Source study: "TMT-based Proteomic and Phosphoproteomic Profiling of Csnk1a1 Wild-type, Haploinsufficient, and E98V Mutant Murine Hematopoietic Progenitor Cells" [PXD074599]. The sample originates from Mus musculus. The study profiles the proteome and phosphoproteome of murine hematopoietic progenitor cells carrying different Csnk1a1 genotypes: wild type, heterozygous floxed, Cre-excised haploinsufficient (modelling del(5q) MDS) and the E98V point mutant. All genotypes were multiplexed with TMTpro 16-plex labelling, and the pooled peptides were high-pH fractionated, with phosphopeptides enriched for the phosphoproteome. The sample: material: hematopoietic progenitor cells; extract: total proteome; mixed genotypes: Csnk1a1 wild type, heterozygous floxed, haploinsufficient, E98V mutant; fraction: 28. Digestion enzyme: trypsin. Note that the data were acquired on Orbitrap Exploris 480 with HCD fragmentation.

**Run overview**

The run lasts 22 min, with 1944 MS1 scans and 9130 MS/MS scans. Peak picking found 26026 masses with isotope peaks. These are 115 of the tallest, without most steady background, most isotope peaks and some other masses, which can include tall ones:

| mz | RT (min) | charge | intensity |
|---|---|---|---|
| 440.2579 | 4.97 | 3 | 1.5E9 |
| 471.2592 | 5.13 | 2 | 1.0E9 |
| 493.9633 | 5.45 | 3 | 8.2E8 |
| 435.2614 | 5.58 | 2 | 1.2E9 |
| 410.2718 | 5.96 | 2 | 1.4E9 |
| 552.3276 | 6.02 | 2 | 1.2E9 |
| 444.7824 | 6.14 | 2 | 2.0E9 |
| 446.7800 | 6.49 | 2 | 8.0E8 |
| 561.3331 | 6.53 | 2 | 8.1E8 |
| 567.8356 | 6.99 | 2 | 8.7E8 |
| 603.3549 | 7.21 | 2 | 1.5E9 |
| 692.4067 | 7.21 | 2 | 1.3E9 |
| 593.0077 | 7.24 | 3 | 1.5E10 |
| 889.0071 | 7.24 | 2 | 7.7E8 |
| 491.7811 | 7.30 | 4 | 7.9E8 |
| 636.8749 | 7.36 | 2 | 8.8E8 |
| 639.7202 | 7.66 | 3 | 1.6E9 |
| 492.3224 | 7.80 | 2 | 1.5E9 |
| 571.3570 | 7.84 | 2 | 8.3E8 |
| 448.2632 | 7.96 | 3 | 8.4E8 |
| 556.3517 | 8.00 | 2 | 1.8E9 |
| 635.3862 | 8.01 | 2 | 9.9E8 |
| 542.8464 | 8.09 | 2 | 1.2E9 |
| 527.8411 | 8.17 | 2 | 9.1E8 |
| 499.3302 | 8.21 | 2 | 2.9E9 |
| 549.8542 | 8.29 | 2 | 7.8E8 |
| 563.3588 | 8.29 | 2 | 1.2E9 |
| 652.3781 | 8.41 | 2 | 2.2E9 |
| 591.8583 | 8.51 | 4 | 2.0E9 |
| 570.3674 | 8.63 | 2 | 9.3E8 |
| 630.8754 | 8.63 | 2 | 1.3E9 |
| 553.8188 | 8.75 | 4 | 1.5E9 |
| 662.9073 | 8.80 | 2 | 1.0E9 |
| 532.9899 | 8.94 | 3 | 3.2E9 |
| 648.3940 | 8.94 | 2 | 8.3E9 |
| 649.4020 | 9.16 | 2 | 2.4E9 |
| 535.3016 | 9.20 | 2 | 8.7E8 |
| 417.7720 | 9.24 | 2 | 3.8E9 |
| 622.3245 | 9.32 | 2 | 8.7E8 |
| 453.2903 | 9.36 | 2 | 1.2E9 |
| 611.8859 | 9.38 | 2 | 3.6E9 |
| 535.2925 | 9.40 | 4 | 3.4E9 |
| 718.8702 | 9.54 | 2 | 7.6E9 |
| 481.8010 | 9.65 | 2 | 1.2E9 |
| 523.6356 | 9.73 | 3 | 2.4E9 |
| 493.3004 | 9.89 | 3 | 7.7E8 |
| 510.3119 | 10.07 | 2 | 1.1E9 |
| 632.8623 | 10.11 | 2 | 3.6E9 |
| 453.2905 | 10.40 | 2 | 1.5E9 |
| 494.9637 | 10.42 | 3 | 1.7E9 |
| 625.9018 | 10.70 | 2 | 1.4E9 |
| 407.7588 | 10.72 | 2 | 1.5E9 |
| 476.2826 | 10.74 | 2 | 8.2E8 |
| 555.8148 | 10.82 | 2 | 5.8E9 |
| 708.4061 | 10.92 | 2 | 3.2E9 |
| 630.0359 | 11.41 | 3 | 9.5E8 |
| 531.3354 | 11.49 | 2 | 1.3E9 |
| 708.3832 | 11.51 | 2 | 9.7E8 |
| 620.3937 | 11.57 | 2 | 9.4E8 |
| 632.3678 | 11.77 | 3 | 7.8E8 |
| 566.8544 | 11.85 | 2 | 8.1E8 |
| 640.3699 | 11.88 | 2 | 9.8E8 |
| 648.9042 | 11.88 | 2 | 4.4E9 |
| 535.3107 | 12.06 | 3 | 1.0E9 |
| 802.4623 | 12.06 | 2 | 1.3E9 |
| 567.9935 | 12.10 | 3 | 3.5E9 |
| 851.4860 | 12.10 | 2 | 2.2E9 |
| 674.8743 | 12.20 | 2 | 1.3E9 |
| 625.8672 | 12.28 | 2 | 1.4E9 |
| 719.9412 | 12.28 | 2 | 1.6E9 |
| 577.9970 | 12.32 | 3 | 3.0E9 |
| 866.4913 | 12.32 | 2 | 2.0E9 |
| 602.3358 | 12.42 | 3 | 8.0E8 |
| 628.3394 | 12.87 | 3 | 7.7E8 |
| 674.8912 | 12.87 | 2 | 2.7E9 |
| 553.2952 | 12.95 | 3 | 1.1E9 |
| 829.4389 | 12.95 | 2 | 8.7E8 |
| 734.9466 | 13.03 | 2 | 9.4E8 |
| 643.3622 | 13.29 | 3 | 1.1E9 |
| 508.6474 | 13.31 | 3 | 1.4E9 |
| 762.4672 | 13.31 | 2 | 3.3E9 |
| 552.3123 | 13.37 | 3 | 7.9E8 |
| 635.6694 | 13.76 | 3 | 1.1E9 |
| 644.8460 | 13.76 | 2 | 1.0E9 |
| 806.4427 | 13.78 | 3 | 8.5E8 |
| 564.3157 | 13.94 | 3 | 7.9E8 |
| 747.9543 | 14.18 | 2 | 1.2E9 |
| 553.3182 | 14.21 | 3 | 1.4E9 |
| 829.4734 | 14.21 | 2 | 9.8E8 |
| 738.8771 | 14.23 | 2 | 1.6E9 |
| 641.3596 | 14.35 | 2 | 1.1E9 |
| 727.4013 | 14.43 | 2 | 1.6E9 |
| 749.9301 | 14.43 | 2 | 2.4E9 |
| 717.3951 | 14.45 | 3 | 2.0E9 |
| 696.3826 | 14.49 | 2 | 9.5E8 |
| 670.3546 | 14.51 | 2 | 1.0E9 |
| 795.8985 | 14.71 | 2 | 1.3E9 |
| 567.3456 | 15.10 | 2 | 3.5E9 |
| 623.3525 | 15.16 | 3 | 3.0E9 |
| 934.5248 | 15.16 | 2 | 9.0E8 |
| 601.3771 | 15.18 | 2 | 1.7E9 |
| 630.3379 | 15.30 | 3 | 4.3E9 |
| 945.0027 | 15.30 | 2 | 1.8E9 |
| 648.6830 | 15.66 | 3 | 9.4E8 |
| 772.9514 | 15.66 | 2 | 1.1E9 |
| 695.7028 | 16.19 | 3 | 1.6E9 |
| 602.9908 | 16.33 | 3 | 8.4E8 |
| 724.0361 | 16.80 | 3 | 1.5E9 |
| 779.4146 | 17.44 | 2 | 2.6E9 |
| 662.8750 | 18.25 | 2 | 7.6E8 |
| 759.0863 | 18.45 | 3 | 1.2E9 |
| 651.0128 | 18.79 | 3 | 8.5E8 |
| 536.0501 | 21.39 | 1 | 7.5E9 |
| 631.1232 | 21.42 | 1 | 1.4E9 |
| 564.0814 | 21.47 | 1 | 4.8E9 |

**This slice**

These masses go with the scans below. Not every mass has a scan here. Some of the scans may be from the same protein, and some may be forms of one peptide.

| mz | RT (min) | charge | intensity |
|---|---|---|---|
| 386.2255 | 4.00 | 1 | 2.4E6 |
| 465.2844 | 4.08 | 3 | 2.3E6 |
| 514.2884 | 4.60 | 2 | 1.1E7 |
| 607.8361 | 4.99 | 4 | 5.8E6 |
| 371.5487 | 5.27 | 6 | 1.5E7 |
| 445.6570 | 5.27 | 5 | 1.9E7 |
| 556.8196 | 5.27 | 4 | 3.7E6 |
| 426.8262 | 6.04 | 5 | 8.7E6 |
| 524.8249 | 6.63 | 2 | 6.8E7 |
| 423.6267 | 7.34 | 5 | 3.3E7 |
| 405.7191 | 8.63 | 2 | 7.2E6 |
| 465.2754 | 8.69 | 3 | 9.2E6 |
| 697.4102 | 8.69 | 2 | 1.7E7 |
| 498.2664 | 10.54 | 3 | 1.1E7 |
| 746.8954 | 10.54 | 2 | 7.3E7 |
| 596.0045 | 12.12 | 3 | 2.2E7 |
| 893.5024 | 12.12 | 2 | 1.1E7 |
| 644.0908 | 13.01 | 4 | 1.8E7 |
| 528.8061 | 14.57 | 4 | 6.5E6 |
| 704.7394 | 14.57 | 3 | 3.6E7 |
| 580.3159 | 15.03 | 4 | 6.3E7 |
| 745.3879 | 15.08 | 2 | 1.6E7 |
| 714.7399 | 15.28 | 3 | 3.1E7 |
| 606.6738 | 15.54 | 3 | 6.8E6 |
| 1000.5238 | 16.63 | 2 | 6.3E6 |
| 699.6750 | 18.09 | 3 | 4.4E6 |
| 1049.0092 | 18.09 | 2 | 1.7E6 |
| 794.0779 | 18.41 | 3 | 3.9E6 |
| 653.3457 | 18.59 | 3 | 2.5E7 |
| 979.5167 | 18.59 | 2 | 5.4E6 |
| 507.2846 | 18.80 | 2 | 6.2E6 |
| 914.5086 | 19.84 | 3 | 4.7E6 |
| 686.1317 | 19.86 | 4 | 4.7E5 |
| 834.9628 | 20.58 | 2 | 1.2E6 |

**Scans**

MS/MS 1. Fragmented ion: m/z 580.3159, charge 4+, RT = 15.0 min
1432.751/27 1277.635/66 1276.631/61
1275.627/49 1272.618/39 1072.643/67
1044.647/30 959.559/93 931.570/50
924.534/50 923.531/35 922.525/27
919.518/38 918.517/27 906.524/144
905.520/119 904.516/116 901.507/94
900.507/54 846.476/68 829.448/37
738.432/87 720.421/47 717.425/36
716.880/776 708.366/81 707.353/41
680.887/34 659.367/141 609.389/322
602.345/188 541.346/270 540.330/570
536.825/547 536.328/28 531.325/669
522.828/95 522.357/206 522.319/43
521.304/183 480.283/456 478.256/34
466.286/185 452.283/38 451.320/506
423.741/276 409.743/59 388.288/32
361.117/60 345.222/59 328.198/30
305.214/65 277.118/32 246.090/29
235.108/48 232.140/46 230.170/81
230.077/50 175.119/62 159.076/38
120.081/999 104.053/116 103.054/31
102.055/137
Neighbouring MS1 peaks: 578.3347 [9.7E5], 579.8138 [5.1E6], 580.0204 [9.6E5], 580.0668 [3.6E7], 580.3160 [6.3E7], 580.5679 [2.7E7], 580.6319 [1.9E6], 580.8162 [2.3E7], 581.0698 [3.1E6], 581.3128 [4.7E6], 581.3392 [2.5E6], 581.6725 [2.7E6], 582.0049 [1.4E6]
Marked peaks: y1 = 451.320 | y2 = 522.357 | y3 = 609.389 | y4 = 738.432 | b5 = 846.476 | b5 2+ = 423.741 | b6 = 959.559 | b6 2+ = 480.283 | b7 = 1072.643 | b7 2+ = 536.825 | b8 2+ = 602.345 | b9 2+ = 659.367 | b10 = 1432.751 | b10 2+ = 716.880 | y4-H2O = 720.421 | b5-NH3 = 829.448 | b10-NH3 2+ = 708.366 | a6 = 931.570 | a7 = 1044.647 | int SA = 159.076 | int ND = 230.077 | int MN = 246.090 | int FE = 277.118 | int MND = 361.117 | immonium E = 102.055 | immonium M = 104.053 | immonium F = 120.081 | tag ion = 305.214
Candidate peptides:
  [TMTpro]-RGEAQLLMNDFESAK[TMTpro] at M+1 (prob. 99%)
Protein: Peptidyl-prolyl cis-trans isomerase FKBP5 (Fkbp5, Q64378)

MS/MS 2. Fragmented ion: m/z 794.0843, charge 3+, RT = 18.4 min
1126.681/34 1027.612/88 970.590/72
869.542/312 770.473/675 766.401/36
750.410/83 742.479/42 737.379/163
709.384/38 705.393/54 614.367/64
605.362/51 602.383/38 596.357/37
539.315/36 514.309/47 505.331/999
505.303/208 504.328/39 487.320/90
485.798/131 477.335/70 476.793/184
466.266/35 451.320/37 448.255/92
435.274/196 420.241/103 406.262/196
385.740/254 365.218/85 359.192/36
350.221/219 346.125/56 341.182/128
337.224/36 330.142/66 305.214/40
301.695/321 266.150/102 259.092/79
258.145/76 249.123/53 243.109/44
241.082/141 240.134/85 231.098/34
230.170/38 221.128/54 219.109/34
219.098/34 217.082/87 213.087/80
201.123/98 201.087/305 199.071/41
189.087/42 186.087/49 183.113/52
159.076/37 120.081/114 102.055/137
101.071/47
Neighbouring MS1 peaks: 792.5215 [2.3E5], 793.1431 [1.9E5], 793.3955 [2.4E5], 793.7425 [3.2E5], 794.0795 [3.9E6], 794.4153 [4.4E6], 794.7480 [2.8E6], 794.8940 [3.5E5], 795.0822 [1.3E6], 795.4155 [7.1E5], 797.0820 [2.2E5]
Marked peaks: y2 = 219.098 | b1 = 406.262 | b2 = 505.331 | b3 = 602.383 | b5 = 770.473 | b6 = 869.542 | b7 = 970.590 | b8 = 1027.612 | b9 = 1126.681 | y2-H2O = 201.087 | b2-H2O = 487.320 | a2 = 477.335 | a5 = 742.479 | int TG = 159.076 | int VT-H2O = 183.113 | int GQ = 186.087 | int SE-CO = 189.087 | int SE-H2O = 199.071 | int VT = 201.123 | int SE = 217.082 | int TF-CO = 221.128 | int EE-CO = 231.098 | int VTG-H2O = 240.134 | int EE-H2O = 241.082 | int GGQ = 243.109 | int TF = 249.123 | int VTG = 258.145 | int EE = 259.092 | int PPA = 266.150 | int SGGQ = 330.142 | int SEE = 346.125 | int TGVT = 359.192 | int VPPA = 365.218 | int PPAVT = 466.266 | immonium Q = 101.071 | immonium E = 102.055 | immonium F = 120.081 | tag ion = 305.214
Candidate peptides:
  [TMTpro]-TVPPAVTGVTFLSGGQSEEEA (prob. 90%)
Protein: Fructose-bisphosphate aldolase A (Aldoa, P05064)

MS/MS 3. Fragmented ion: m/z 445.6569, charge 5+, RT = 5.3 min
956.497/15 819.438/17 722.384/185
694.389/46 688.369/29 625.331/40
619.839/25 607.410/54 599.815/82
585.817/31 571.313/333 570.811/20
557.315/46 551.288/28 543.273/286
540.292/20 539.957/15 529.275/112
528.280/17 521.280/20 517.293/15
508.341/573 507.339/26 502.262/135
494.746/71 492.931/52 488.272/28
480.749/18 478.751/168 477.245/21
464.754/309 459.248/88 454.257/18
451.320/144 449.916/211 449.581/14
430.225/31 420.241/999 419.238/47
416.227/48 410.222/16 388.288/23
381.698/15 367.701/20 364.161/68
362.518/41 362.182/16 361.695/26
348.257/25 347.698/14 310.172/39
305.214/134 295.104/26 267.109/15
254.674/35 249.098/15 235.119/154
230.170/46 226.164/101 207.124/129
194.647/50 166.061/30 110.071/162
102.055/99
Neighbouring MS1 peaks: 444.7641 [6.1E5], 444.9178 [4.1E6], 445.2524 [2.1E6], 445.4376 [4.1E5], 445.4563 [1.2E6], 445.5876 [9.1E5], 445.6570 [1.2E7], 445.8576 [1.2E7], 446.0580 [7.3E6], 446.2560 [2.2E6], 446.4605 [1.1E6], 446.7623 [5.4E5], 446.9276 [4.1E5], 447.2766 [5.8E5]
Marked peaks: y1 = 451.320 | y1 2+ = 226.164 | y2 = 508.341 | y2 2+ = 254.674 | y3 = 607.410 | b1 = 420.241 | b2 = 517.293 | b5 2+ = 454.257 | b7 2+ = 571.313 | b8 2+ = 619.839 | b9 2+ = 688.369 | b9 3+ = 459.248 | b10 3+ = 502.262 | b11 3+ = 539.957 | int PH-CO = 207.124 | int PH = 235.119 | int HE-H2O = 249.098 | int HE = 267.109 | int PHE = 364.161 | int PHEL = 477.245 | int PPHR = 488.272 | int HRPH = 528.280 | int PHRPH = 625.331 | int PPHRPH = 722.384 | immonium E = 102.055 | immonium H = 110.071 | tag ion = 305.214 | b11 3+ M+1 = 540.292
Candidate peptides:
  [TMTpro]-DPPHRPHPHELVGK[TMTpro] (prob. 99%)
Protein: Transcription factor p65 (Rela, Q04207)

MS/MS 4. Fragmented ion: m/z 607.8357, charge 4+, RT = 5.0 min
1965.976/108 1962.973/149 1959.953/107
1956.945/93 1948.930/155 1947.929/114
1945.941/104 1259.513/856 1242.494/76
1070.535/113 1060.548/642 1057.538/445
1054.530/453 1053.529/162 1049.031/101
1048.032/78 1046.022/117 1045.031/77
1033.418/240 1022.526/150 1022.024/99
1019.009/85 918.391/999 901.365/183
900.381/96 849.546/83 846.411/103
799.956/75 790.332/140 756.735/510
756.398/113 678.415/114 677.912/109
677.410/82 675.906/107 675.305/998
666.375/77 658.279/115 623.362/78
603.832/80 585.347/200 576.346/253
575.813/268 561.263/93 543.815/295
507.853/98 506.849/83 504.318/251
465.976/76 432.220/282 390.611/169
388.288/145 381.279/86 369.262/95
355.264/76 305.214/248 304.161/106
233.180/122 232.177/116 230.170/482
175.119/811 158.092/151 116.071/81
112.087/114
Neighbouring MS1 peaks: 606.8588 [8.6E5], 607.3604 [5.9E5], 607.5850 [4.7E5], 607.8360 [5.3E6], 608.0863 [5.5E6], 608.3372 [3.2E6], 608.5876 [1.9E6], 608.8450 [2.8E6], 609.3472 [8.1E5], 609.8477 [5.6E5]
Marked peaks: y1 = 175.119 | y2 = 304.161 | y3 = 432.220 | y4 = 561.263 | y5 = 675.305 | y6 = 790.332 | y7 = 918.391 | y8 = 1033.418 | y10 = 1259.513 | y11 2+ = 846.411 | b1 2+ = 369.262 | b2 3+ = 390.611 | b4 3+ = 465.976 | b5 3+ = 504.318 | b7 3+ = 585.347 | b8 3+ = 623.362 | b9 3+ = 666.375 | y1-NH3 = 158.092 | y5-NH3 = 658.279 | y7-H2O = 900.381 | y7-NH3 = 901.365 | y10-NH3 = 1242.494 | immonium R-NH3 = 112.087 | tag ion = 305.214
Candidate peptides:
  [TMTpro]-K[TMTpro]K[TMTpro]PEDQDNEQER (prob. 99%)
Protein: RNA polymerase II subunit A C-terminal domain phosphatase (Ctdp1, Q7TSG2)

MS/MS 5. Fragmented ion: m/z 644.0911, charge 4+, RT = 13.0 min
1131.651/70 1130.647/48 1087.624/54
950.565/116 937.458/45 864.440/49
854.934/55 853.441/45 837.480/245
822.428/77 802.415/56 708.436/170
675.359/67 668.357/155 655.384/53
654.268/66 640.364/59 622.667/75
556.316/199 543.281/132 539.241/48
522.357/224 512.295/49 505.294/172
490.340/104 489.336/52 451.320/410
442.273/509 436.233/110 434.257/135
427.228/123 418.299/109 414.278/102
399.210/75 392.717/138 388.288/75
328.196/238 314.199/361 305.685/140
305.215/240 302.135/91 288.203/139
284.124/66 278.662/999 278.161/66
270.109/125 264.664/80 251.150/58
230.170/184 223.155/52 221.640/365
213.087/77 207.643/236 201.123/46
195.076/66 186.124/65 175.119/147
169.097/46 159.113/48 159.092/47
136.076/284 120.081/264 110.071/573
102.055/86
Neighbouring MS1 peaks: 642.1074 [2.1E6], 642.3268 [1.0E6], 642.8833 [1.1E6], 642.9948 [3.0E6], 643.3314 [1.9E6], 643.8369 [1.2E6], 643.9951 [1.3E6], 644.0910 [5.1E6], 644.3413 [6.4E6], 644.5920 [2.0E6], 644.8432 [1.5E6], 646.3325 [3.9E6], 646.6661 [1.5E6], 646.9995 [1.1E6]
Marked peaks: y1 = 451.320 | y2 = 522.357 | y3 = 708.436 | y4 = 837.480 | y5 = 950.565 | y6 = 1087.624 | y11 2+ = 802.415 | b1 = 442.273 | b1 2+ = 221.640 | b2 = 556.316 | b2 2+ = 278.662 | b3 = 655.384 | b3 2+ = 328.196 | b4 2+ = 392.717 | b5 2+ = 436.233 | b7 2+ = 543.281 | b5-H2O 2+ = 427.228 | a1 = 414.278 | int HI-CO = 223.155 | int HI = 251.150 | int SVD-H2O = 284.124 | int SVD = 302.135 | immonium E = 102.055 | immonium H = 110.071 | immonium W = 159.092 | tag ion = 305.215
Candidate peptides:
  [TMTpro]-HNVESVDLC[Carbamidomethyl]GAHIEWAK[TMTpro] (prob. 99%)
Protein: Rho GTPase-activating protein 15 (Arhgap15, Q811M1)

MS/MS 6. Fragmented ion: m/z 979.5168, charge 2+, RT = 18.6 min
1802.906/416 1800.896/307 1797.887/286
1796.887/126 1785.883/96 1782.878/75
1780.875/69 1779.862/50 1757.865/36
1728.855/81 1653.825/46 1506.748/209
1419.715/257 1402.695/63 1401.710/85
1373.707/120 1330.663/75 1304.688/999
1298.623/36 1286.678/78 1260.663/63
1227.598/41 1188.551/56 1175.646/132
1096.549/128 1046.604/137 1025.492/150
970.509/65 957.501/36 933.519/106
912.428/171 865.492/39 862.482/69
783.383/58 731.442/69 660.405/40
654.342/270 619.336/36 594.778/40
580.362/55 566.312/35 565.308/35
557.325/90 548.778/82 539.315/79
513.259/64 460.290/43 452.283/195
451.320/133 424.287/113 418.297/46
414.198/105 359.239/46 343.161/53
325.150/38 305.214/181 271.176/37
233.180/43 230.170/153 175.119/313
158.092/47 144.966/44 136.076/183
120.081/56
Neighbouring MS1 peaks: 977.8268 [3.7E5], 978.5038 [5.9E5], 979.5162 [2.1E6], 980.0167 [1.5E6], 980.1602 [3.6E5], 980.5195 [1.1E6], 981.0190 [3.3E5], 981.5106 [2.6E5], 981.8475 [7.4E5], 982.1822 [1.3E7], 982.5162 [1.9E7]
Marked peaks: y1 = 175.119 | y3 = 359.239 | y4 = 460.290 | y6 = 660.405 | y7 = 731.442 | y8 = 862.482 | y9 = 933.519 | y10 = 1046.604 | y11 = 1175.646 | y12 = 1304.688 | y13 = 1419.715 | y14 = 1506.748 | b1 = 452.283 | b2 = 539.315 | b3 = 654.342 | b4 = 783.383 | b5 = 912.428 | b7 = 1096.549 | b8 = 1227.598 | b9 = 1298.623 | y1-NH3 = 158.092 | y2-NH3 = 271.176 | y12-H2O = 1286.678 | y13-H2O = 1401.710 | y13-NH3 = 1402.695 | a1 = 424.287 | p-H2O 2+ = 970.509 | immonium F = 120.081 | tag ion = 305.214
Candidate peptides:
  [TMTpro]-FSN[Deamidated]EEIAMATVTALR (prob. 99%)
Protein: Fructose-bisphosphate aldolase A (Aldoa, P05064)

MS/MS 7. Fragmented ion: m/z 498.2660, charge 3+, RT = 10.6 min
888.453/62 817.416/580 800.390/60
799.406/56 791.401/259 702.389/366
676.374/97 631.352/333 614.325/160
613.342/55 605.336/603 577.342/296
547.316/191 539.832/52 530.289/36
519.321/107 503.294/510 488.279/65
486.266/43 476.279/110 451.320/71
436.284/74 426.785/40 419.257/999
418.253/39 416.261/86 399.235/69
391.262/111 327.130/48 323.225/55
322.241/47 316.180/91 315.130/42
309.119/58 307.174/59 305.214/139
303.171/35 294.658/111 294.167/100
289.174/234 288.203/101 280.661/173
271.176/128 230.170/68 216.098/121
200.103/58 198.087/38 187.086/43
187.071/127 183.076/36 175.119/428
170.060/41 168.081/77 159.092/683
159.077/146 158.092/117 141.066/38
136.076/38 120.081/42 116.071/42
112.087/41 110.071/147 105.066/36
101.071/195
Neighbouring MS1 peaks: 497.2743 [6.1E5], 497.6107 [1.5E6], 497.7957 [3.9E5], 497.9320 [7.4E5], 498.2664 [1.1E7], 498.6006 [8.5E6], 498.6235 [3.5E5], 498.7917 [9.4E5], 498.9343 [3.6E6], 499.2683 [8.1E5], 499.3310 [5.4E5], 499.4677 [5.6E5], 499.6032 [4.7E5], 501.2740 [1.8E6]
Marked peaks: y1 = 175.119 | y2 = 288.203 | y3 = 416.261 | y4 = 503.294 | y5 = 631.352 | y5 2+ = 316.180 | y6 = 702.389 | y7 = 817.416 | y8 = 888.453 | b1 = 419.257 | b2 = 605.336 | b3 = 676.374 | b4 = 791.401 | y1-NH3 = 158.092 | y2-NH3 = 271.176 | y3-NH3 = 399.235 | y4-NH3 = 486.266 | y5-H2O = 613.342 | y5-NH3 = 614.325 | y5-H2O 2+ = 307.174 | y7-H2O = 799.406 | y7-NH3 = 800.390 | a1 = 391.262 | a2 = 577.342 | int AD-CO = 159.077 | int AD = 187.071 | int QS-H2O = 198.087 | int AQ = 200.103 | int QS = 216.098 | int DAQ = 315.130 | immonium Q = 101.071 | immonium R-NH3 = 112.087 | immonium W = 159.092 | tag ion = 305.214
Candidate peptides:
  [TMTpro]-NWADAQSQLR (prob. 99%)
Protein: Protein transport protein Sec23B (Sec23b, Q9D662)

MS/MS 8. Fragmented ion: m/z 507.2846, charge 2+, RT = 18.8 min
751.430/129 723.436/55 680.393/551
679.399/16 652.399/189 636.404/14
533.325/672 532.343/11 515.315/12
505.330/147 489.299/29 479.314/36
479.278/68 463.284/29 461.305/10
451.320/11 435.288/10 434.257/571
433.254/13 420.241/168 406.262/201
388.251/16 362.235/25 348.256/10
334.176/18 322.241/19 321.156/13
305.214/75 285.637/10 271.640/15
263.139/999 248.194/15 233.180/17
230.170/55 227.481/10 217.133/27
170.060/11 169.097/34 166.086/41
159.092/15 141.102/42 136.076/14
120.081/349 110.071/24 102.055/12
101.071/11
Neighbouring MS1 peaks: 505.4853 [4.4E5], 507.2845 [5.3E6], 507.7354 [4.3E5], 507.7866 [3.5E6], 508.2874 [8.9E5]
Marked peaks: nothing assigned
Candidate peptides: no confident match

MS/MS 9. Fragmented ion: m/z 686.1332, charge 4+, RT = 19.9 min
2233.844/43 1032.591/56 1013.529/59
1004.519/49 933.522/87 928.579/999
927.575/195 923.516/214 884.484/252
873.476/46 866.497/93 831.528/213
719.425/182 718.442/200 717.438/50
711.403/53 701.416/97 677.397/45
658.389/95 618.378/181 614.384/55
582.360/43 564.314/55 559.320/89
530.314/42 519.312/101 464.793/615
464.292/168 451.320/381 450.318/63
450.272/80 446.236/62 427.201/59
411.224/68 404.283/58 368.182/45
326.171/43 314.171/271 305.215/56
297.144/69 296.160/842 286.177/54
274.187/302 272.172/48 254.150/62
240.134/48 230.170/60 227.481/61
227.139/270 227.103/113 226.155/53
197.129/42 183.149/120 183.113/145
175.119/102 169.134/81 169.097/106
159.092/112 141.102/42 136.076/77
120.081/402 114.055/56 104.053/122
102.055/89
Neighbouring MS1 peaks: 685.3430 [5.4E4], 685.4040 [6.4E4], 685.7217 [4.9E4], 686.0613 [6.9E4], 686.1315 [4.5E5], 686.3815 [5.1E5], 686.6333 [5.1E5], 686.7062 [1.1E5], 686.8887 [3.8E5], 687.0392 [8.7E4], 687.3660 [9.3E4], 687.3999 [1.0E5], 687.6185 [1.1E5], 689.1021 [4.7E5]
Marked peaks: y1 = 175.119 | y2 = 274.187 | y4 = 446.236 | y5 = 559.320 | y6 = 658.389 | y8 = 884.484 | y9 = 1013.529 | b1 = 404.283 | b2 = 519.312 | b3 = 618.378 | b4 = 719.425 | b5 = 866.497 | b6 = 923.516 | b4-H2O = 701.416 | int AAP = 240.134 | int GPV = 254.150 | int VVS = 286.177 | int ALE-H2O = 296.160 | int ALE = 314.171 | int PEV = 326.171 | int PALE = 411.224 | immonium E = 102.055 | immonium F = 120.081 | tag ion = 305.215
Candidate peptides:
  [TMTpro]-VDVTFGPVVSAAPALEPEVLGDVR (prob. 99%)
Protein: HAUS augmin-like complex subunit 5 (Haus5, Q9D786)

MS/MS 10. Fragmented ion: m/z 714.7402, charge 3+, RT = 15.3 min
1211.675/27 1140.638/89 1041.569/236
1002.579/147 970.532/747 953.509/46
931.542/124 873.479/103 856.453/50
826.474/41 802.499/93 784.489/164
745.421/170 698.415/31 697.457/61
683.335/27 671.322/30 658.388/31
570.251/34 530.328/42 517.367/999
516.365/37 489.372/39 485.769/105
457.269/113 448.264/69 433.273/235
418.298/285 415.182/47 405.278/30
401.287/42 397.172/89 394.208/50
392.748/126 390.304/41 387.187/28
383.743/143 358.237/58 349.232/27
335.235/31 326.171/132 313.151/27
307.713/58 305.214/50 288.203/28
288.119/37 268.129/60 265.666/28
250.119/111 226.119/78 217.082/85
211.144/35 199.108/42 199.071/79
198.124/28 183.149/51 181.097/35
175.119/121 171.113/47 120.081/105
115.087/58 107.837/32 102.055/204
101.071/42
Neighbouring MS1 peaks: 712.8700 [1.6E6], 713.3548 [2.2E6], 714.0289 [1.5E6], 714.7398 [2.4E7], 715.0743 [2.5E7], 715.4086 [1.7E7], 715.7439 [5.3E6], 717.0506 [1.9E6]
Marked peaks: y1 = 175.119 | y2 = 288.203 | y3 = 401.287 | y4 = 530.328 | y4 2+ = 265.666 | y5 = 658.388 | y6 = 745.421 | y7 = 873.479 | y8 = 970.532 | y8 2+ = 485.769 | y9 = 1041.569 | y10 = 1140.638 | y11 = 1211.675 | b1 = 418.298 | b2 = 517.367 | b5 = 802.499 | b6 = 931.542 | b7 = 1002.579 | y7-NH3 = 856.453 | y8-NH3 = 953.509 | b4-H2O = 697.457 | b5-H2O = 784.489 | a1 = 390.304 | a2 = 489.372 | int AV = 171.113 | int PT-H2O = 181.097 | int PQ-CO = 198.124 | int SE-H2O = 199.071 | int PT = 199.108 | int SE = 217.082 | int PQ = 226.119 | int SEA = 288.119 | int PQS = 313.151 | int SEAV = 387.187 | int PTSE = 415.182 | int PQSQE = 570.251 | int PQSQEL = 683.335 | immonium Q = 101.071 | immonium E = 102.055 | tag ion = 305.214
Candidate peptides:
  [TMTpro]-LVPTSEAVAPQSQELLR (prob. 99%)
Protein: HAUS augmin-like complex subunit 5 (Haus5, Q9D786)

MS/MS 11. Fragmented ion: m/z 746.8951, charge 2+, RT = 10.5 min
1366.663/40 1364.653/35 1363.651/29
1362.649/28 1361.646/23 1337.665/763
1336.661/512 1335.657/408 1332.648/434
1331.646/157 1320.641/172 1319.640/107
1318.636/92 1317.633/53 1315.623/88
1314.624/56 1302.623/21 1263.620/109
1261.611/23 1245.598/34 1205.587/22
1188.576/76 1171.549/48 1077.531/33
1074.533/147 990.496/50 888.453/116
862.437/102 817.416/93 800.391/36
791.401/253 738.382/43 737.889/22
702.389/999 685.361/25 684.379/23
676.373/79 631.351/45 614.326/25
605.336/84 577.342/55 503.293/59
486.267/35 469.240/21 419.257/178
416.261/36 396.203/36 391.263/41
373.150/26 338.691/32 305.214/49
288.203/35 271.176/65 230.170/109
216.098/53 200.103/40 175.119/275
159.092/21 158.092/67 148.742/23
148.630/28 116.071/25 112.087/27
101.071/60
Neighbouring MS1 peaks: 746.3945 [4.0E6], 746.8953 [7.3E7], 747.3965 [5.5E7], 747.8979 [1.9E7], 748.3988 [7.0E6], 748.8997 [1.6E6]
Same neutral mass as scan 7, at another charge and at about the same time. The peaks in common include that scan's y1, y2, y3, y4, y5, y6, y7 and y8.
Marked peaks: y1 = 175.119 | y2 = 288.203 | y3 = 416.261 | y4 = 503.293 | y5 = 631.351 | y6 = 702.389 | y7 = 817.416 | y8 = 888.453 | y9 = 1074.533 | b1 = 419.257 | b2 = 605.336 | b3 = 676.373 | b4 = 791.401 | b5 = 862.437 | b6 = 990.496 | b7 = 1077.531 | b8 = 1205.587 | y1-NH3 = 158.092 | y2-NH3 = 271.176 | y4-NH3 = 486.267 | y5-NH3 = 614.326 | y6-H2O = 684.379 | y6-NH3 = 685.361 | y7-NH3 = 800.391 | a1 = 391.263 | a2 = 577.342 | p-H2O 2+ = 737.889 | p-NH3 2+ = 738.382 | int AQ = 200.103 | int QS = 216.098 | int WAD = 373.150 | immonium Q = 101.071 | immonium R-NH3 = 112.087 | immonium W = 159.092 | tag ion = 305.214
Candidate peptides:
  [TMTpro]-NWADAQSQLR (prob. 99%)
Protein: Protein transport protein Sec23B (Sec23b, Q9D662)

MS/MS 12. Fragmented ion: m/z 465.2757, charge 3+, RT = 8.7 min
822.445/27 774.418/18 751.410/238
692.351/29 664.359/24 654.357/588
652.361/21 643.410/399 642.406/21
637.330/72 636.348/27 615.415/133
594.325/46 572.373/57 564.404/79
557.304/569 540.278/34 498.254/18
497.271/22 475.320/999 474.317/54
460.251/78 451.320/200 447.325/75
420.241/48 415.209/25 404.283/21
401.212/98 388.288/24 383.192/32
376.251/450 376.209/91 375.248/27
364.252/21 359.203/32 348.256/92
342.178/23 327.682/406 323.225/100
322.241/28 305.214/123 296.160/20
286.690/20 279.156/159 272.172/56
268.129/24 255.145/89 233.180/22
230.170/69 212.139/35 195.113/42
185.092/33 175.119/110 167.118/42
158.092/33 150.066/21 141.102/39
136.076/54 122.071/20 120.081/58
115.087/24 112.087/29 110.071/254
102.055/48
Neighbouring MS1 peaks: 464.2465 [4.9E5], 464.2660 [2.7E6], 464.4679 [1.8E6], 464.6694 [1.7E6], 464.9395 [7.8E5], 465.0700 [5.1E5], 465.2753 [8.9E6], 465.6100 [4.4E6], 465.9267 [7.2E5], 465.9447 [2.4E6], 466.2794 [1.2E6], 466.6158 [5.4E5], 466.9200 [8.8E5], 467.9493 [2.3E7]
Marked peaks: y1 = 175.119 | y2 = 272.172 | y3 = 359.203 | y4 = 460.251 | y5 = 557.304 | y5 2+ = 279.156 | y6 = 654.357 | y6 2+ = 327.682 | y7 = 751.410 | y7 2+ = 376.209 | y8 = 822.445 | b1 = 376.251 | b2 = 475.320 | b3 = 572.373 | b4 = 643.410 | y1-NH3 = 158.092 | y2-NH3 = 255.145 | y3-NH3 = 342.178 | y5-NH3 = 540.278 | y6-H2O = 636.348 | y6-NH3 = 637.330 | a1 = 348.256 | a2 = 447.325 | a4 = 615.415 | int PP-CO = 167.118 | int SP = 185.092 | int PP = 195.113 | int PPT = 296.160 | int PPTS = 383.192 | immonium R-NH3 = 112.087 | tag ion = 305.214
Candidate peptides:
  [TMTpro]-AVPAPPPTSPR (prob. 99%)
Protein: Serine protease HTRA2, mitochondrial (Htra2, Q9JIY5)

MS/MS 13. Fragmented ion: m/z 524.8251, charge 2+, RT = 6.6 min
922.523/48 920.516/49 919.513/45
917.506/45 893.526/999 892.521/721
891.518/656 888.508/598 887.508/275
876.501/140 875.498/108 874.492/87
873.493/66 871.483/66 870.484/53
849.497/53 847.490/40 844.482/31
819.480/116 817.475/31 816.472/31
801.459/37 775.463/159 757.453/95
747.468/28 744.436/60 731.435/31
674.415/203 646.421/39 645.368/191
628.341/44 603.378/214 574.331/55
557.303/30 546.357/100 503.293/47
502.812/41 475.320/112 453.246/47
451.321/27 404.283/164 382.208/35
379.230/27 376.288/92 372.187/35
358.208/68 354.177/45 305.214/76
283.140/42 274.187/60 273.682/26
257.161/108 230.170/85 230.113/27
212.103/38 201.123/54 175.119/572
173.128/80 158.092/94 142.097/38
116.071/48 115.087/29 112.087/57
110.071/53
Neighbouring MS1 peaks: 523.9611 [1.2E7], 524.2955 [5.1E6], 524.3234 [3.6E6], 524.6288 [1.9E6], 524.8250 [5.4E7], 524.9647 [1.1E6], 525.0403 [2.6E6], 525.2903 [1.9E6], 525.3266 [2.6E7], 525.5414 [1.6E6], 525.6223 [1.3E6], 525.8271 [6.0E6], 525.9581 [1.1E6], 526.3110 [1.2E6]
Marked peaks: y1 = 175.119 | y2 = 274.187 | y5 = 503.293 | y6 = 574.331 | y7 = 645.368 | b1 = 404.283 | b2 = 475.320 | b3 = 546.357 | b4 = 603.378 | b5 = 674.415 | b6 = 775.463 | y1-NH3 = 158.092 | y2-NH3 = 257.161 | y3-NH3 = 358.208 | y6-NH3 = 557.303 | y7-NH3 = 628.341 | b6-H2O = 757.453 | a1 = 376.288 | a5 = 646.421 | a6 = 747.468 | int GAT-H2O = 212.103 | int GAT = 230.113 | immonium R-NH3 = 112.087 | tag ion = 305.214
Candidate peptides:
  [TMTpro]-VAAGATVR (prob. 99%)
Protein: RNA polymerase II subunit A C-terminal domain phosphatase (Ctdp1, Q7TSG2)

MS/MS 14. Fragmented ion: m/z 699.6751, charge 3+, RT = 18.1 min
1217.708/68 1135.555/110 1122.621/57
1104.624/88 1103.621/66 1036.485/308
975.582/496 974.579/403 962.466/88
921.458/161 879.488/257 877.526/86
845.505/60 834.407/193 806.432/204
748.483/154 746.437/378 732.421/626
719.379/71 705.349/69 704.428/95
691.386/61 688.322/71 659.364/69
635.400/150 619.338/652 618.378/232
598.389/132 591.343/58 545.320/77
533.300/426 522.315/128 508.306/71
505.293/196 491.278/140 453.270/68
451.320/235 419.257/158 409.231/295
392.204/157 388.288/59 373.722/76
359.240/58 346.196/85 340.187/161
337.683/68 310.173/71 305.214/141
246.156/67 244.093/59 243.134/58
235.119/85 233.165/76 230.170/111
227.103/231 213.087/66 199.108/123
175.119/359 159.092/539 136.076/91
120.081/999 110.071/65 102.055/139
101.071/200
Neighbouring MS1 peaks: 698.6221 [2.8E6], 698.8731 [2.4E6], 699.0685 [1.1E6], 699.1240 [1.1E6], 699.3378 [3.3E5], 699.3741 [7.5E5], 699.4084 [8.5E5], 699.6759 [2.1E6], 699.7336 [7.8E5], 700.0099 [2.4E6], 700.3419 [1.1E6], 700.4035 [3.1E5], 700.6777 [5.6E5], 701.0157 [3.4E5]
Marked peaks: y1 = 175.119 | y2 = 246.156 | y3 = 359.240 | y4 = 545.320 | y5 = 659.364 | y6 = 806.432 | y7 = 921.458 | y8 = 1036.485 | y9 = 1135.555 | b1 = 419.257 | b2 = 533.300 | b3 = 719.379 | b4 = 834.407 | b5 = 962.466 | a3 = 691.386 | immonium Q = 101.071 | immonium F = 120.081 | immonium W = 159.092 | tag ion = 305.214
Candidate peptides:
  [TMTpro]-NNWDQVDDFNWLAR (prob. 99%)
Protein: Tubulin-specific chaperone C (Tbcc, Q8VCN9)

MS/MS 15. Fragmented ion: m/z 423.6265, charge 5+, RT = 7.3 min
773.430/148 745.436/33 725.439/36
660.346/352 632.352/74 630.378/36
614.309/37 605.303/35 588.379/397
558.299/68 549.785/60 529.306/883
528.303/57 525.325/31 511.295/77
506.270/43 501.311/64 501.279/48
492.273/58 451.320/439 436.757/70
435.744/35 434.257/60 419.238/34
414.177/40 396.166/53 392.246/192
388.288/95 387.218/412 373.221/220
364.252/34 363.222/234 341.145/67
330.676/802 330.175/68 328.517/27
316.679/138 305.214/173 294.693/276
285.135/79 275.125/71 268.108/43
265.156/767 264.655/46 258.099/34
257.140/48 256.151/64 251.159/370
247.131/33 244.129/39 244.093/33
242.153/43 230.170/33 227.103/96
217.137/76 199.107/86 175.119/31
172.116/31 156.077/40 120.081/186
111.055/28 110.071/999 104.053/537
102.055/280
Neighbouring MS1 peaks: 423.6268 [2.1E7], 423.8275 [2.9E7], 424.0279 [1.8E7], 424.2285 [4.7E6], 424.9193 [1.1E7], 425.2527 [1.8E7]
Marked peaks: y1 = 451.320 | y2 = 588.379 | y2 2+ = 294.693 | y3 = 725.439 | y3 2+ = 363.222 | y4 2+ = 436.757 | y5 2+ = 501.279 | y6 2+ = 558.299 | b1 = 392.246 | b2 = 529.306 | b2 2+ = 265.156 | b3 = 660.346 | b3 2+ = 330.676 | b4 = 773.430 | b4 2+ = 387.218 | b5 2+ = 435.744 | y5-H2O 2+ = 492.273 | y6-NH3 2+ = 549.785 | y7-NH3 2+ = 614.309 | b2-H2O = 511.295 | b2-H2O 2+ = 256.151 | a1 = 364.252 | a2 = 501.311 | a3 = 632.352 | a4 = 745.436 | int PE-CO = 199.107 | int PE = 227.103 | int EN = 244.093 | int HH-CO = 247.131 | int FH-CO = 257.140 | int HH = 275.125 | int FH = 285.135 | int PEN = 341.145 | int EFH-H2O = 396.166 | int EFH = 414.177 | immonium E = 102.055 | immonium M = 104.053 | immonium H = 110.071 | immonium F = 120.081 | tag ion = 305.214
Candidate peptides:
  [TMTpro]-SHMIPENEFHHK[TMTpro] (prob. 99%)
Protein: THO complex subunit 2 (Thoc2, B1AZI6)

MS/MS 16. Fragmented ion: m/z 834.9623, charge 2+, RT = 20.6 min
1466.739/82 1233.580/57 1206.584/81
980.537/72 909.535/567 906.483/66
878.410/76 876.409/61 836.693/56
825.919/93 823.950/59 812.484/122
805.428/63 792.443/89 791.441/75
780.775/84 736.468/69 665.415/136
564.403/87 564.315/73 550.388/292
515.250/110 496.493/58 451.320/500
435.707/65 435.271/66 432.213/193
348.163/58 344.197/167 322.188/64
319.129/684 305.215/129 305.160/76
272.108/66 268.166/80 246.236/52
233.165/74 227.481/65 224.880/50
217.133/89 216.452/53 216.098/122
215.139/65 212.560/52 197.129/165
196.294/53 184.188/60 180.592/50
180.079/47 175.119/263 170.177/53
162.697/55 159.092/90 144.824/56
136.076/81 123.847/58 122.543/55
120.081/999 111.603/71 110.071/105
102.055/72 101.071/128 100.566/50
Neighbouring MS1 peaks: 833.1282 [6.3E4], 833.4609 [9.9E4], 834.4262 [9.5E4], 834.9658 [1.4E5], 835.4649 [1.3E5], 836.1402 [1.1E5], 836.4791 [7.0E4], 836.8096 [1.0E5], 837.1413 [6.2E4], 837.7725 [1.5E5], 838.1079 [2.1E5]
Marked peaks: nothing assigned
Candidate peptides: unidentified

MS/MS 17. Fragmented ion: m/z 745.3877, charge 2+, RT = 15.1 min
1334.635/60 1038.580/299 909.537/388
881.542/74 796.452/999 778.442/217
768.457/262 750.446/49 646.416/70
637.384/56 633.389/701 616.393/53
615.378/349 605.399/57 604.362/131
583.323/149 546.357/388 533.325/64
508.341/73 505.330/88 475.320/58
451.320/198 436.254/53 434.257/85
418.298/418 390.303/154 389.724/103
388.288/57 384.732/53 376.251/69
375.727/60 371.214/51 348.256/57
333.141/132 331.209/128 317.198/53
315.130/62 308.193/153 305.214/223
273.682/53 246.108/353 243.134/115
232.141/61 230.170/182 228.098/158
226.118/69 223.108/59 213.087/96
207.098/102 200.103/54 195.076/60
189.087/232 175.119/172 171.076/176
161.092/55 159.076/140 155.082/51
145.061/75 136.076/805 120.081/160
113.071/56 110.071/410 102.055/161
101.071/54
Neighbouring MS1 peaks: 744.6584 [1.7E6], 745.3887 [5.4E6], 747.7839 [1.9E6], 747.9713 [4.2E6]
Marked peaks: y2 = 207.098 | b1 = 418.298 | b2 = 546.357 | b3 = 633.389 | b4 = 796.452 | b5 = 909.537 | b6 = 1038.580 | y2-H2O = 189.087 | y3-H2O = 246.108 | y4-H2O = 333.141 | b3-H2O = 615.378 | b4-H2O = 778.442 | a1 = 390.303 | a3 = 605.399 | a4 = 768.457 | a5 = 881.542 | int SG = 145.061 | int GT = 159.076 | int LE = 243.134 | immonium Q = 101.071 | immonium E = 102.055 | immonium Y = 136.076 | tag ion = 305.214
Candidate peptides:
  [TMTpro]-LQSYLETSGTS (prob. 99%)
Protein: Protein AF-9 (Mllt3, A2AM29)

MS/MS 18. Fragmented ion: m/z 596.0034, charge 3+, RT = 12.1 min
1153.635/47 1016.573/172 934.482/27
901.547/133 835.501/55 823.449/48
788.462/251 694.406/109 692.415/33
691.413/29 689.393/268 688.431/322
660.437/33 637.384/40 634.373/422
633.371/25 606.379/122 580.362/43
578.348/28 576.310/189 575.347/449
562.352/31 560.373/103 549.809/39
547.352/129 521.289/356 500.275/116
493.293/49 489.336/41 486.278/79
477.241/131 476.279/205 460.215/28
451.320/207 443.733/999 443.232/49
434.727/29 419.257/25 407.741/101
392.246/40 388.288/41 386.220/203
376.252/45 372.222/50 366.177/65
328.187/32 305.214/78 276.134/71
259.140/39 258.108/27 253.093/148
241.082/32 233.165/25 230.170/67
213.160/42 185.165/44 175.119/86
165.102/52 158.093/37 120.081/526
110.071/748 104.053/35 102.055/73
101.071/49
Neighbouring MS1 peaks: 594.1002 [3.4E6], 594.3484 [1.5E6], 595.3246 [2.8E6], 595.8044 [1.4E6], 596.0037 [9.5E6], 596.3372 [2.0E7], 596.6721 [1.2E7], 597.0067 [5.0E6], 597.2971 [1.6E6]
Marked peaks: y1 = 451.320 | y2 = 580.362 | y3 = 637.384 | y4 = 694.406 | y5 = 823.449 | b1 = 419.257 | b2 = 476.279 | b3 = 575.347 | b4 = 688.431 | b5 = 835.501 | y2-H2O = 562.352 | y6-NH3 = 934.482 | a3 = 547.352 | a4 = 660.437 | immonium Q = 101.071 | immonium E = 102.055 | immonium F = 120.081 | tag ion = 305.214
Candidate peptides:
  [TMTpro]-NGVIFQEGGEK[TMTpro] (prob. 99%)
Protein: THO complex subunit 2 (Thoc2, B1AZI6)

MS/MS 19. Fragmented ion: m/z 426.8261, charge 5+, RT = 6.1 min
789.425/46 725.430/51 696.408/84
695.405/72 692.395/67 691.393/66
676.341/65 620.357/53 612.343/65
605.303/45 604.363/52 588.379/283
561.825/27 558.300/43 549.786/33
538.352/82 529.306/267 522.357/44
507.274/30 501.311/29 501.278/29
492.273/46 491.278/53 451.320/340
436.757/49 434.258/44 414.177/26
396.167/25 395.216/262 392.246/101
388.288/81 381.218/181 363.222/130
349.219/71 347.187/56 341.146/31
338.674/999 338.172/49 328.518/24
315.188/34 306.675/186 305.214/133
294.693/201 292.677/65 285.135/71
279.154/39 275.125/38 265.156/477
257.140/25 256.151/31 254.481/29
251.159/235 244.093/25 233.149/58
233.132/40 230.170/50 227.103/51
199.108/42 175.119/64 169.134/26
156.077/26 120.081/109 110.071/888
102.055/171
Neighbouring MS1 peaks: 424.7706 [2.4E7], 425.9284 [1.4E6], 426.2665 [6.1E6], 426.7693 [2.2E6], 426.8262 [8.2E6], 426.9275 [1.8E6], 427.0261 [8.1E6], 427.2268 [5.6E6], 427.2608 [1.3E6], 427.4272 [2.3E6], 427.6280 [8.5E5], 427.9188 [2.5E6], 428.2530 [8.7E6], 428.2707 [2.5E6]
Compared with scan 15, this peptide measures about 16.00 Da heavier. The peaks in common include scan 15's b2 2+, y1, y2, y2 2+, y3 2+, y4 2+, y5 2+ and y6 2+. Moved by the same mass, divided by the ion's charge: that scan's b3 to 676.341, b3 2+ to 338.674, b4 to 789.425, b4 2+ to 395.216.
Marked peaks: y1 = 451.320 | y2 = 588.379 | y2 2+ = 294.693 | y3 2+ = 363.222 | y4 2+ = 436.757 | y5 2+ = 501.278 | y6 2+ = 558.300 | b1 = 392.246 | b2 = 529.306 | b2 2+ = 265.156 | b3 = 676.341 | b3 2+ = 338.674 | b4 = 789.425 | b4 2+ = 395.216 | y5-H2O 2+ = 492.273 | y6-NH3 2+ = 549.786 | b2-H2O 2+ = 256.151 | b3-CH4SO = 612.343 | b4-CH4SO = 725.430 | a2 = 501.311 | int PE-CO = 199.108 | int PE = 227.103 | int EN = 244.093 | int FH-CO = 257.140 | int HH = 275.125 | int FH = 285.135 | int PEN = 341.146 | int EFH-H2O = 396.167 | int EFH = 414.177 | immonium E = 102.055 | immonium H = 110.071 | immonium F = 120.081 | tag ion = 305.214
Candidate peptides:
  [TMTpro]-SHM[Oxidation]IPENEFHHK[TMTpro] (prob. 99%)
Protein: THO complex subunit 2 (Thoc2, B1AZI6)

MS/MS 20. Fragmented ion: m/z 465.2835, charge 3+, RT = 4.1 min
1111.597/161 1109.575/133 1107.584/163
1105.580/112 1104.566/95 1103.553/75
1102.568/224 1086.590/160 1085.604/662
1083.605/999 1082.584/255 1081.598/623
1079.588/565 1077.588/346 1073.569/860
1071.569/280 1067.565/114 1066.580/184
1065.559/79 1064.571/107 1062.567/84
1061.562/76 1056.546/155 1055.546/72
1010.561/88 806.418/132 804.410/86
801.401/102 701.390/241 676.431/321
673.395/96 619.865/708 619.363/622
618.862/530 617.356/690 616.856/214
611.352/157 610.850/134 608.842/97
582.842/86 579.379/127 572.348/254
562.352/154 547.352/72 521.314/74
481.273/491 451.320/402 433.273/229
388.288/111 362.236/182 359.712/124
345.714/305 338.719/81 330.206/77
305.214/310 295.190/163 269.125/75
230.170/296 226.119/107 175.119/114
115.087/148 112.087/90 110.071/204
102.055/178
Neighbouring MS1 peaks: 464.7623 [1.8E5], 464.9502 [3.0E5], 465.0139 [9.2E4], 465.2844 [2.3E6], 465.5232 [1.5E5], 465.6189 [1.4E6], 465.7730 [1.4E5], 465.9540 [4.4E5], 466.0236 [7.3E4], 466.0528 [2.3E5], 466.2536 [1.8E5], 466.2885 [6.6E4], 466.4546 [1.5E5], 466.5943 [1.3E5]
Marked peaks: nothing assigned
Candidate peptides: unassigned

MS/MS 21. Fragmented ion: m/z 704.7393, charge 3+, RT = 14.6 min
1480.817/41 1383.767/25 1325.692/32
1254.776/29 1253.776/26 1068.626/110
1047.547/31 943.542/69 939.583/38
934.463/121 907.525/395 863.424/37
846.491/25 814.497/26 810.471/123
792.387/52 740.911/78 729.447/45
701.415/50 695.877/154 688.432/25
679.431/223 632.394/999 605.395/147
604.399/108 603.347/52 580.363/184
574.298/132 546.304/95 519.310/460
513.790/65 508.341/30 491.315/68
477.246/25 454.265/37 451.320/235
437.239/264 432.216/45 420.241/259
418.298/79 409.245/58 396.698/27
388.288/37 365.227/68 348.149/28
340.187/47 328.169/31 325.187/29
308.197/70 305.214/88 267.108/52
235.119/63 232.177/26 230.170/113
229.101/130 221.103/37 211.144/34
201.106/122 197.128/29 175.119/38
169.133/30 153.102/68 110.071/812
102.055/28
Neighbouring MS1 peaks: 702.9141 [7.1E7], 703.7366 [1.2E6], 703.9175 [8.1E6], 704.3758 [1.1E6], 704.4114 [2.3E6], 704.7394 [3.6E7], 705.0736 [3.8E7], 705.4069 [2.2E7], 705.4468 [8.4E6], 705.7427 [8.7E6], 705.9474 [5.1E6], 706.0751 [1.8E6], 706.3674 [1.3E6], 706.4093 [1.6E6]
Marked peaks: y1 = 451.320 | y2 = 580.363 | y3 = 679.431 | y4 = 810.471 | y5 = 907.525 | y5 2+ = 454.265 | y9 = 1383.767 | y10 = 1480.817 | y10 2+ = 740.911 | b1 = 420.241 | b2 = 519.310 | b3 = 632.394 | b4 = 729.447 | b6 = 939.583 | b7 = 1068.626 | b8 2+ = 603.347 | y6-H2O 2+ = 513.790 | a2 = 491.315 | a3 = 604.399 | int PM-CO = 201.106 | int IP = 211.144 | int PM = 229.101 | int HP = 235.119 | int EH = 267.108 | int IPP = 308.197 | int PMV = 328.169 | int PLE = 340.187 | int PPLE = 437.239 | int PLEH = 477.246 | int PPLEH = 574.298 | immonium E = 102.055 | immonium H = 110.071 | tag ion = 305.214
Candidate peptides:
  [TMTpro]-DVIPPLEHPMVEK[TMTpro] (prob. 99%)
Protein: Rho GTPase-activating protein 15 (Arhgap15, Q811M1)

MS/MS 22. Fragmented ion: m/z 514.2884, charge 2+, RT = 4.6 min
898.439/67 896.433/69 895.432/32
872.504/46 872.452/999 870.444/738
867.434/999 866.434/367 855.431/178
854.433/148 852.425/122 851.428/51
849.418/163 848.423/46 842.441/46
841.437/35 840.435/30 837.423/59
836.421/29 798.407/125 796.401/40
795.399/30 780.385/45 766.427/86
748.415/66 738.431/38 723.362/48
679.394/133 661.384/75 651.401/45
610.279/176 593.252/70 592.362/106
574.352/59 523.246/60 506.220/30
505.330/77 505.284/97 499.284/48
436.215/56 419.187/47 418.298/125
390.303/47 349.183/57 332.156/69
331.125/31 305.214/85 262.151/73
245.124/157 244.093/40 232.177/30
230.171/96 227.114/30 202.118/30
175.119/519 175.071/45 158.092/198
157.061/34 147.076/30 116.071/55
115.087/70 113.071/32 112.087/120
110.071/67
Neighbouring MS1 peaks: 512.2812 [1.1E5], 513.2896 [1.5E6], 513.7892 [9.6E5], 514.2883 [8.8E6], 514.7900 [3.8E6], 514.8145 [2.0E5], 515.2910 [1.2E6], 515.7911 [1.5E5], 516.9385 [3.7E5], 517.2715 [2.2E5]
Marked peaks: y1 = 175.119 | y2 = 262.151 | y3 = 349.183 | y4 = 436.215 | y5 = 523.246 | y6 = 610.279 | b1 = 418.298 | b2 = 505.330 | b3 = 592.362 | b4 = 679.394 | b5 = 766.427 | y1-NH3 = 158.092 | y2-NH3 = 245.124 | y3-NH3 = 332.156 | y4-NH3 = 419.187 | y5-NH3 = 506.220 | y6-NH3 = 593.252 | b3-H2O = 574.352 | b4-H2O = 661.384 | b5-H2O = 748.415 | a1 = 390.303 | a4 = 651.401 | a5 = 738.431 | p-H2O 2+ = 505.284 | immonium R-NH3 = 112.087 | tag ion = 305.214
Candidate peptides:
  [TMTpro]-LSSSSSR (prob. 99%)
Protein: YTH domain-containing protein 1 (Ythdc1, E9Q5K9) (or a close relative)

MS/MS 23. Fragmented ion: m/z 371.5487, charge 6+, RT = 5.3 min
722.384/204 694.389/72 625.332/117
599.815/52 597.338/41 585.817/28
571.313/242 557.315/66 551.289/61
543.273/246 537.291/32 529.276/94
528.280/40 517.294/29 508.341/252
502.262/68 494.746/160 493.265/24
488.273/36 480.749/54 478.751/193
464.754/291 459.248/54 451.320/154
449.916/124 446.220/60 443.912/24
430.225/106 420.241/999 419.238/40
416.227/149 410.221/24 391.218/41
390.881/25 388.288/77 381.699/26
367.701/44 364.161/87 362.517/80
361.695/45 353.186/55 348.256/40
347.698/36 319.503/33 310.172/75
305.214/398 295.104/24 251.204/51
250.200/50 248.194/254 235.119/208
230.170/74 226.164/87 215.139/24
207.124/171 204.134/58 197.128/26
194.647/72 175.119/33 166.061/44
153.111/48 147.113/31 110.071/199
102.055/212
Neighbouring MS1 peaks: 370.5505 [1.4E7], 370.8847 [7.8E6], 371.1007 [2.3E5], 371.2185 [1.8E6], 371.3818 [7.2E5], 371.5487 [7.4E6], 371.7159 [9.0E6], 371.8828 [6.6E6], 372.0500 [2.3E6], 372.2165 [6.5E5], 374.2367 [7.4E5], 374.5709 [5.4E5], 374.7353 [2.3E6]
The same neutral mass as scan 3, in a different charge state and at about the same time. Recurring here: scan 3's b1, b2, b7 2+, b9 3+, b10 3+, y1, y1 2+ and y2.
Marked peaks: y1 = 451.320 | y1 2+ = 226.164 | y2 = 508.341 | b1 = 420.241 | b2 = 517.294 | b7 2+ = 571.313 | b9 3+ = 459.248 | b10 3+ = 502.262 | int PHE = 364.161 | int PHR = 391.218 | int PPHR = 488.273 | int HRPH = 528.280 | int PHRPH = 625.332 | int PPHRPH = 722.384 | immonium E = 102.055 | immonium H = 110.071 | tag ion = 305.214
Candidate peptides:
  [TMTpro]-DPPHRPHPHELVGK[TMTpro] (prob. 98%)
Protein: Transcription factor p65 (Rela, Q04207)

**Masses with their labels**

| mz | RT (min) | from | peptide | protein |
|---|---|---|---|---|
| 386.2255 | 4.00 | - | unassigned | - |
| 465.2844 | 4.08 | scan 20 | unassigned | - |
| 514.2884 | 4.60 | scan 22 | [TMTpro]-LSSSSSR | Ythdc1 (or a close relative) |
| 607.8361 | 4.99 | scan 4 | [TMTpro]-K[TMTpro]K[TMTpro]PEDQDNEQER | Ctdp1 |
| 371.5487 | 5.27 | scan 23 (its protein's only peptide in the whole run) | [TMTpro]-DPPHRPHPHELVGK[TMTpro] | Rela (rests on one peptide) |
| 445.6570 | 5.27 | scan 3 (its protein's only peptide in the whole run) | [TMTpro]-DPPHRPHPHELVGK[TMTpro] | Rela (rests on one peptide) |
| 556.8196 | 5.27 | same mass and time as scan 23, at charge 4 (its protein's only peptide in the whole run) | [TMTpro]-DPPHRPHPHELVGK[TMTpro] | Rela (rests on one peptide) |
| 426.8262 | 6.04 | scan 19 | [TMTpro]-SHM[Oxidation]IPENEFHHK[TMTpro] | Thoc2 |
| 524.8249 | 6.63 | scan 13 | [TMTpro]-VAAGATVR | Ctdp1 |
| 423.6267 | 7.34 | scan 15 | [TMTpro]-SHMIPENEFHHK[TMTpro] | Thoc2 |
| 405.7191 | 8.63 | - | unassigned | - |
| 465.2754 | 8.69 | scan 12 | [TMTpro]-AVPAPPPTSPR | Htra2 |
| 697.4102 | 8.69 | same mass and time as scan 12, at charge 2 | [TMTpro]-AVPAPPPTSPR | Htra2 |
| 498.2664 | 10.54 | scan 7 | [TMTpro]-NWADAQSQLR | Sec23b |
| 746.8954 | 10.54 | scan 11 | [TMTpro]-NWADAQSQLR | Sec23b |
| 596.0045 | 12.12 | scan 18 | [TMTpro]-NGVIFQEGGEK[TMTpro] | Thoc2 |
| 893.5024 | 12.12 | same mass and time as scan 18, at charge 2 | [TMTpro]-NGVIFQEGGEK[TMTpro] | Thoc2 |
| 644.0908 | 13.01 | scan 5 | [TMTpro]-HNVESVDLC[Carbamidomethyl]GAHIEWAK[TMTpro] | Arhgap15 |
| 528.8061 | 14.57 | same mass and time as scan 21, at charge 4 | [TMTpro]-DVIPPLEHPMVEK[TMTpro] | Arhgap15 |
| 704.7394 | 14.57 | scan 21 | [TMTpro]-DVIPPLEHPMVEK[TMTpro] | Arhgap15 |
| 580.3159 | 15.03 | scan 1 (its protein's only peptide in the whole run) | [TMTpro]-RGEAQLLMNDFESAK[TMTpro] at M+1 | Fkbp5 (rests on one peptide) |
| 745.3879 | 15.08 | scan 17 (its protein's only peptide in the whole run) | [TMTpro]-LQSYLETSGTS | Mllt3 (rests on one peptide) |
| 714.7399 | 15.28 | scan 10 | [TMTpro]-LVPTSEAVAPQSQELLR | Haus5 |
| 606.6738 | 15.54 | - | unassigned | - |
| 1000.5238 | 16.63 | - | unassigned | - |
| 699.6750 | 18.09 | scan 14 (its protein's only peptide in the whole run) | [TMTpro]-NNWDQVDDFNWLAR | Tbcc (rests on one peptide) |
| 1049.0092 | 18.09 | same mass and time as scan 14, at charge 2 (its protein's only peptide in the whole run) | [TMTpro]-NNWDQVDDFNWLAR | Tbcc (rests on one peptide) |
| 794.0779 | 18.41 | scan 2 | [TMTpro]-TVPPAVTGVTFLSGGQSEEEA | Aldoa |
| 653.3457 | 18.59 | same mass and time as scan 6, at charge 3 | [TMTpro]-FSN[Deamidated]EEIAMATVTALR | Aldoa |
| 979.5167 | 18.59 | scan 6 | [TMTpro]-FSN[Deamidated]EEIAMATVTALR | Aldoa |
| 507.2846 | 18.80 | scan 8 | unassigned | - |
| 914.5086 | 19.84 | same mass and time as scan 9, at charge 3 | [TMTpro]-VDVTFGPVVSAAPALEPEVLGDVR | Haus5 |
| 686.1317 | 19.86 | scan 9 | [TMTpro]-VDVTFGPVVSAAPALEPEVLGDVR | Haus5 |
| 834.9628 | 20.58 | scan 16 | unassigned | - |

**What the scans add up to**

- Scans 2 and 6: 2 peptides of Fructose-bisphosphate aldolase A (Aldoa, P05064). These scans cover residues 244-258 and 260-280 of its 364 residues.
- Scans 4 and 13: 2 peptides of RNA polymerase II subunit A C-terminal domain phosphatase (Ctdp1, Q7TSG2). These scans cover residues 37-44 and 868-879 of its 960 residues.
- Scans 5 and 21: 2 peptides of Rho GTPase-activating protein 15 (Arhgap15, Q811M1). These scans cover residues 78-90 and 140-156 of its 481 residues.
- Scans 9 and 10: 2 peptides of HAUS augmin-like complex subunit 5 (Haus5, Q9D786). These scans cover residues 166-189 and 429-445 of its 619 residues.
- Scans 15, 18 and 19: 2 peptides of THO complex subunit 2 (Thoc2, B1AZI6). These scans cover residues 751-761 and 1178-1189 of its 1594 residues.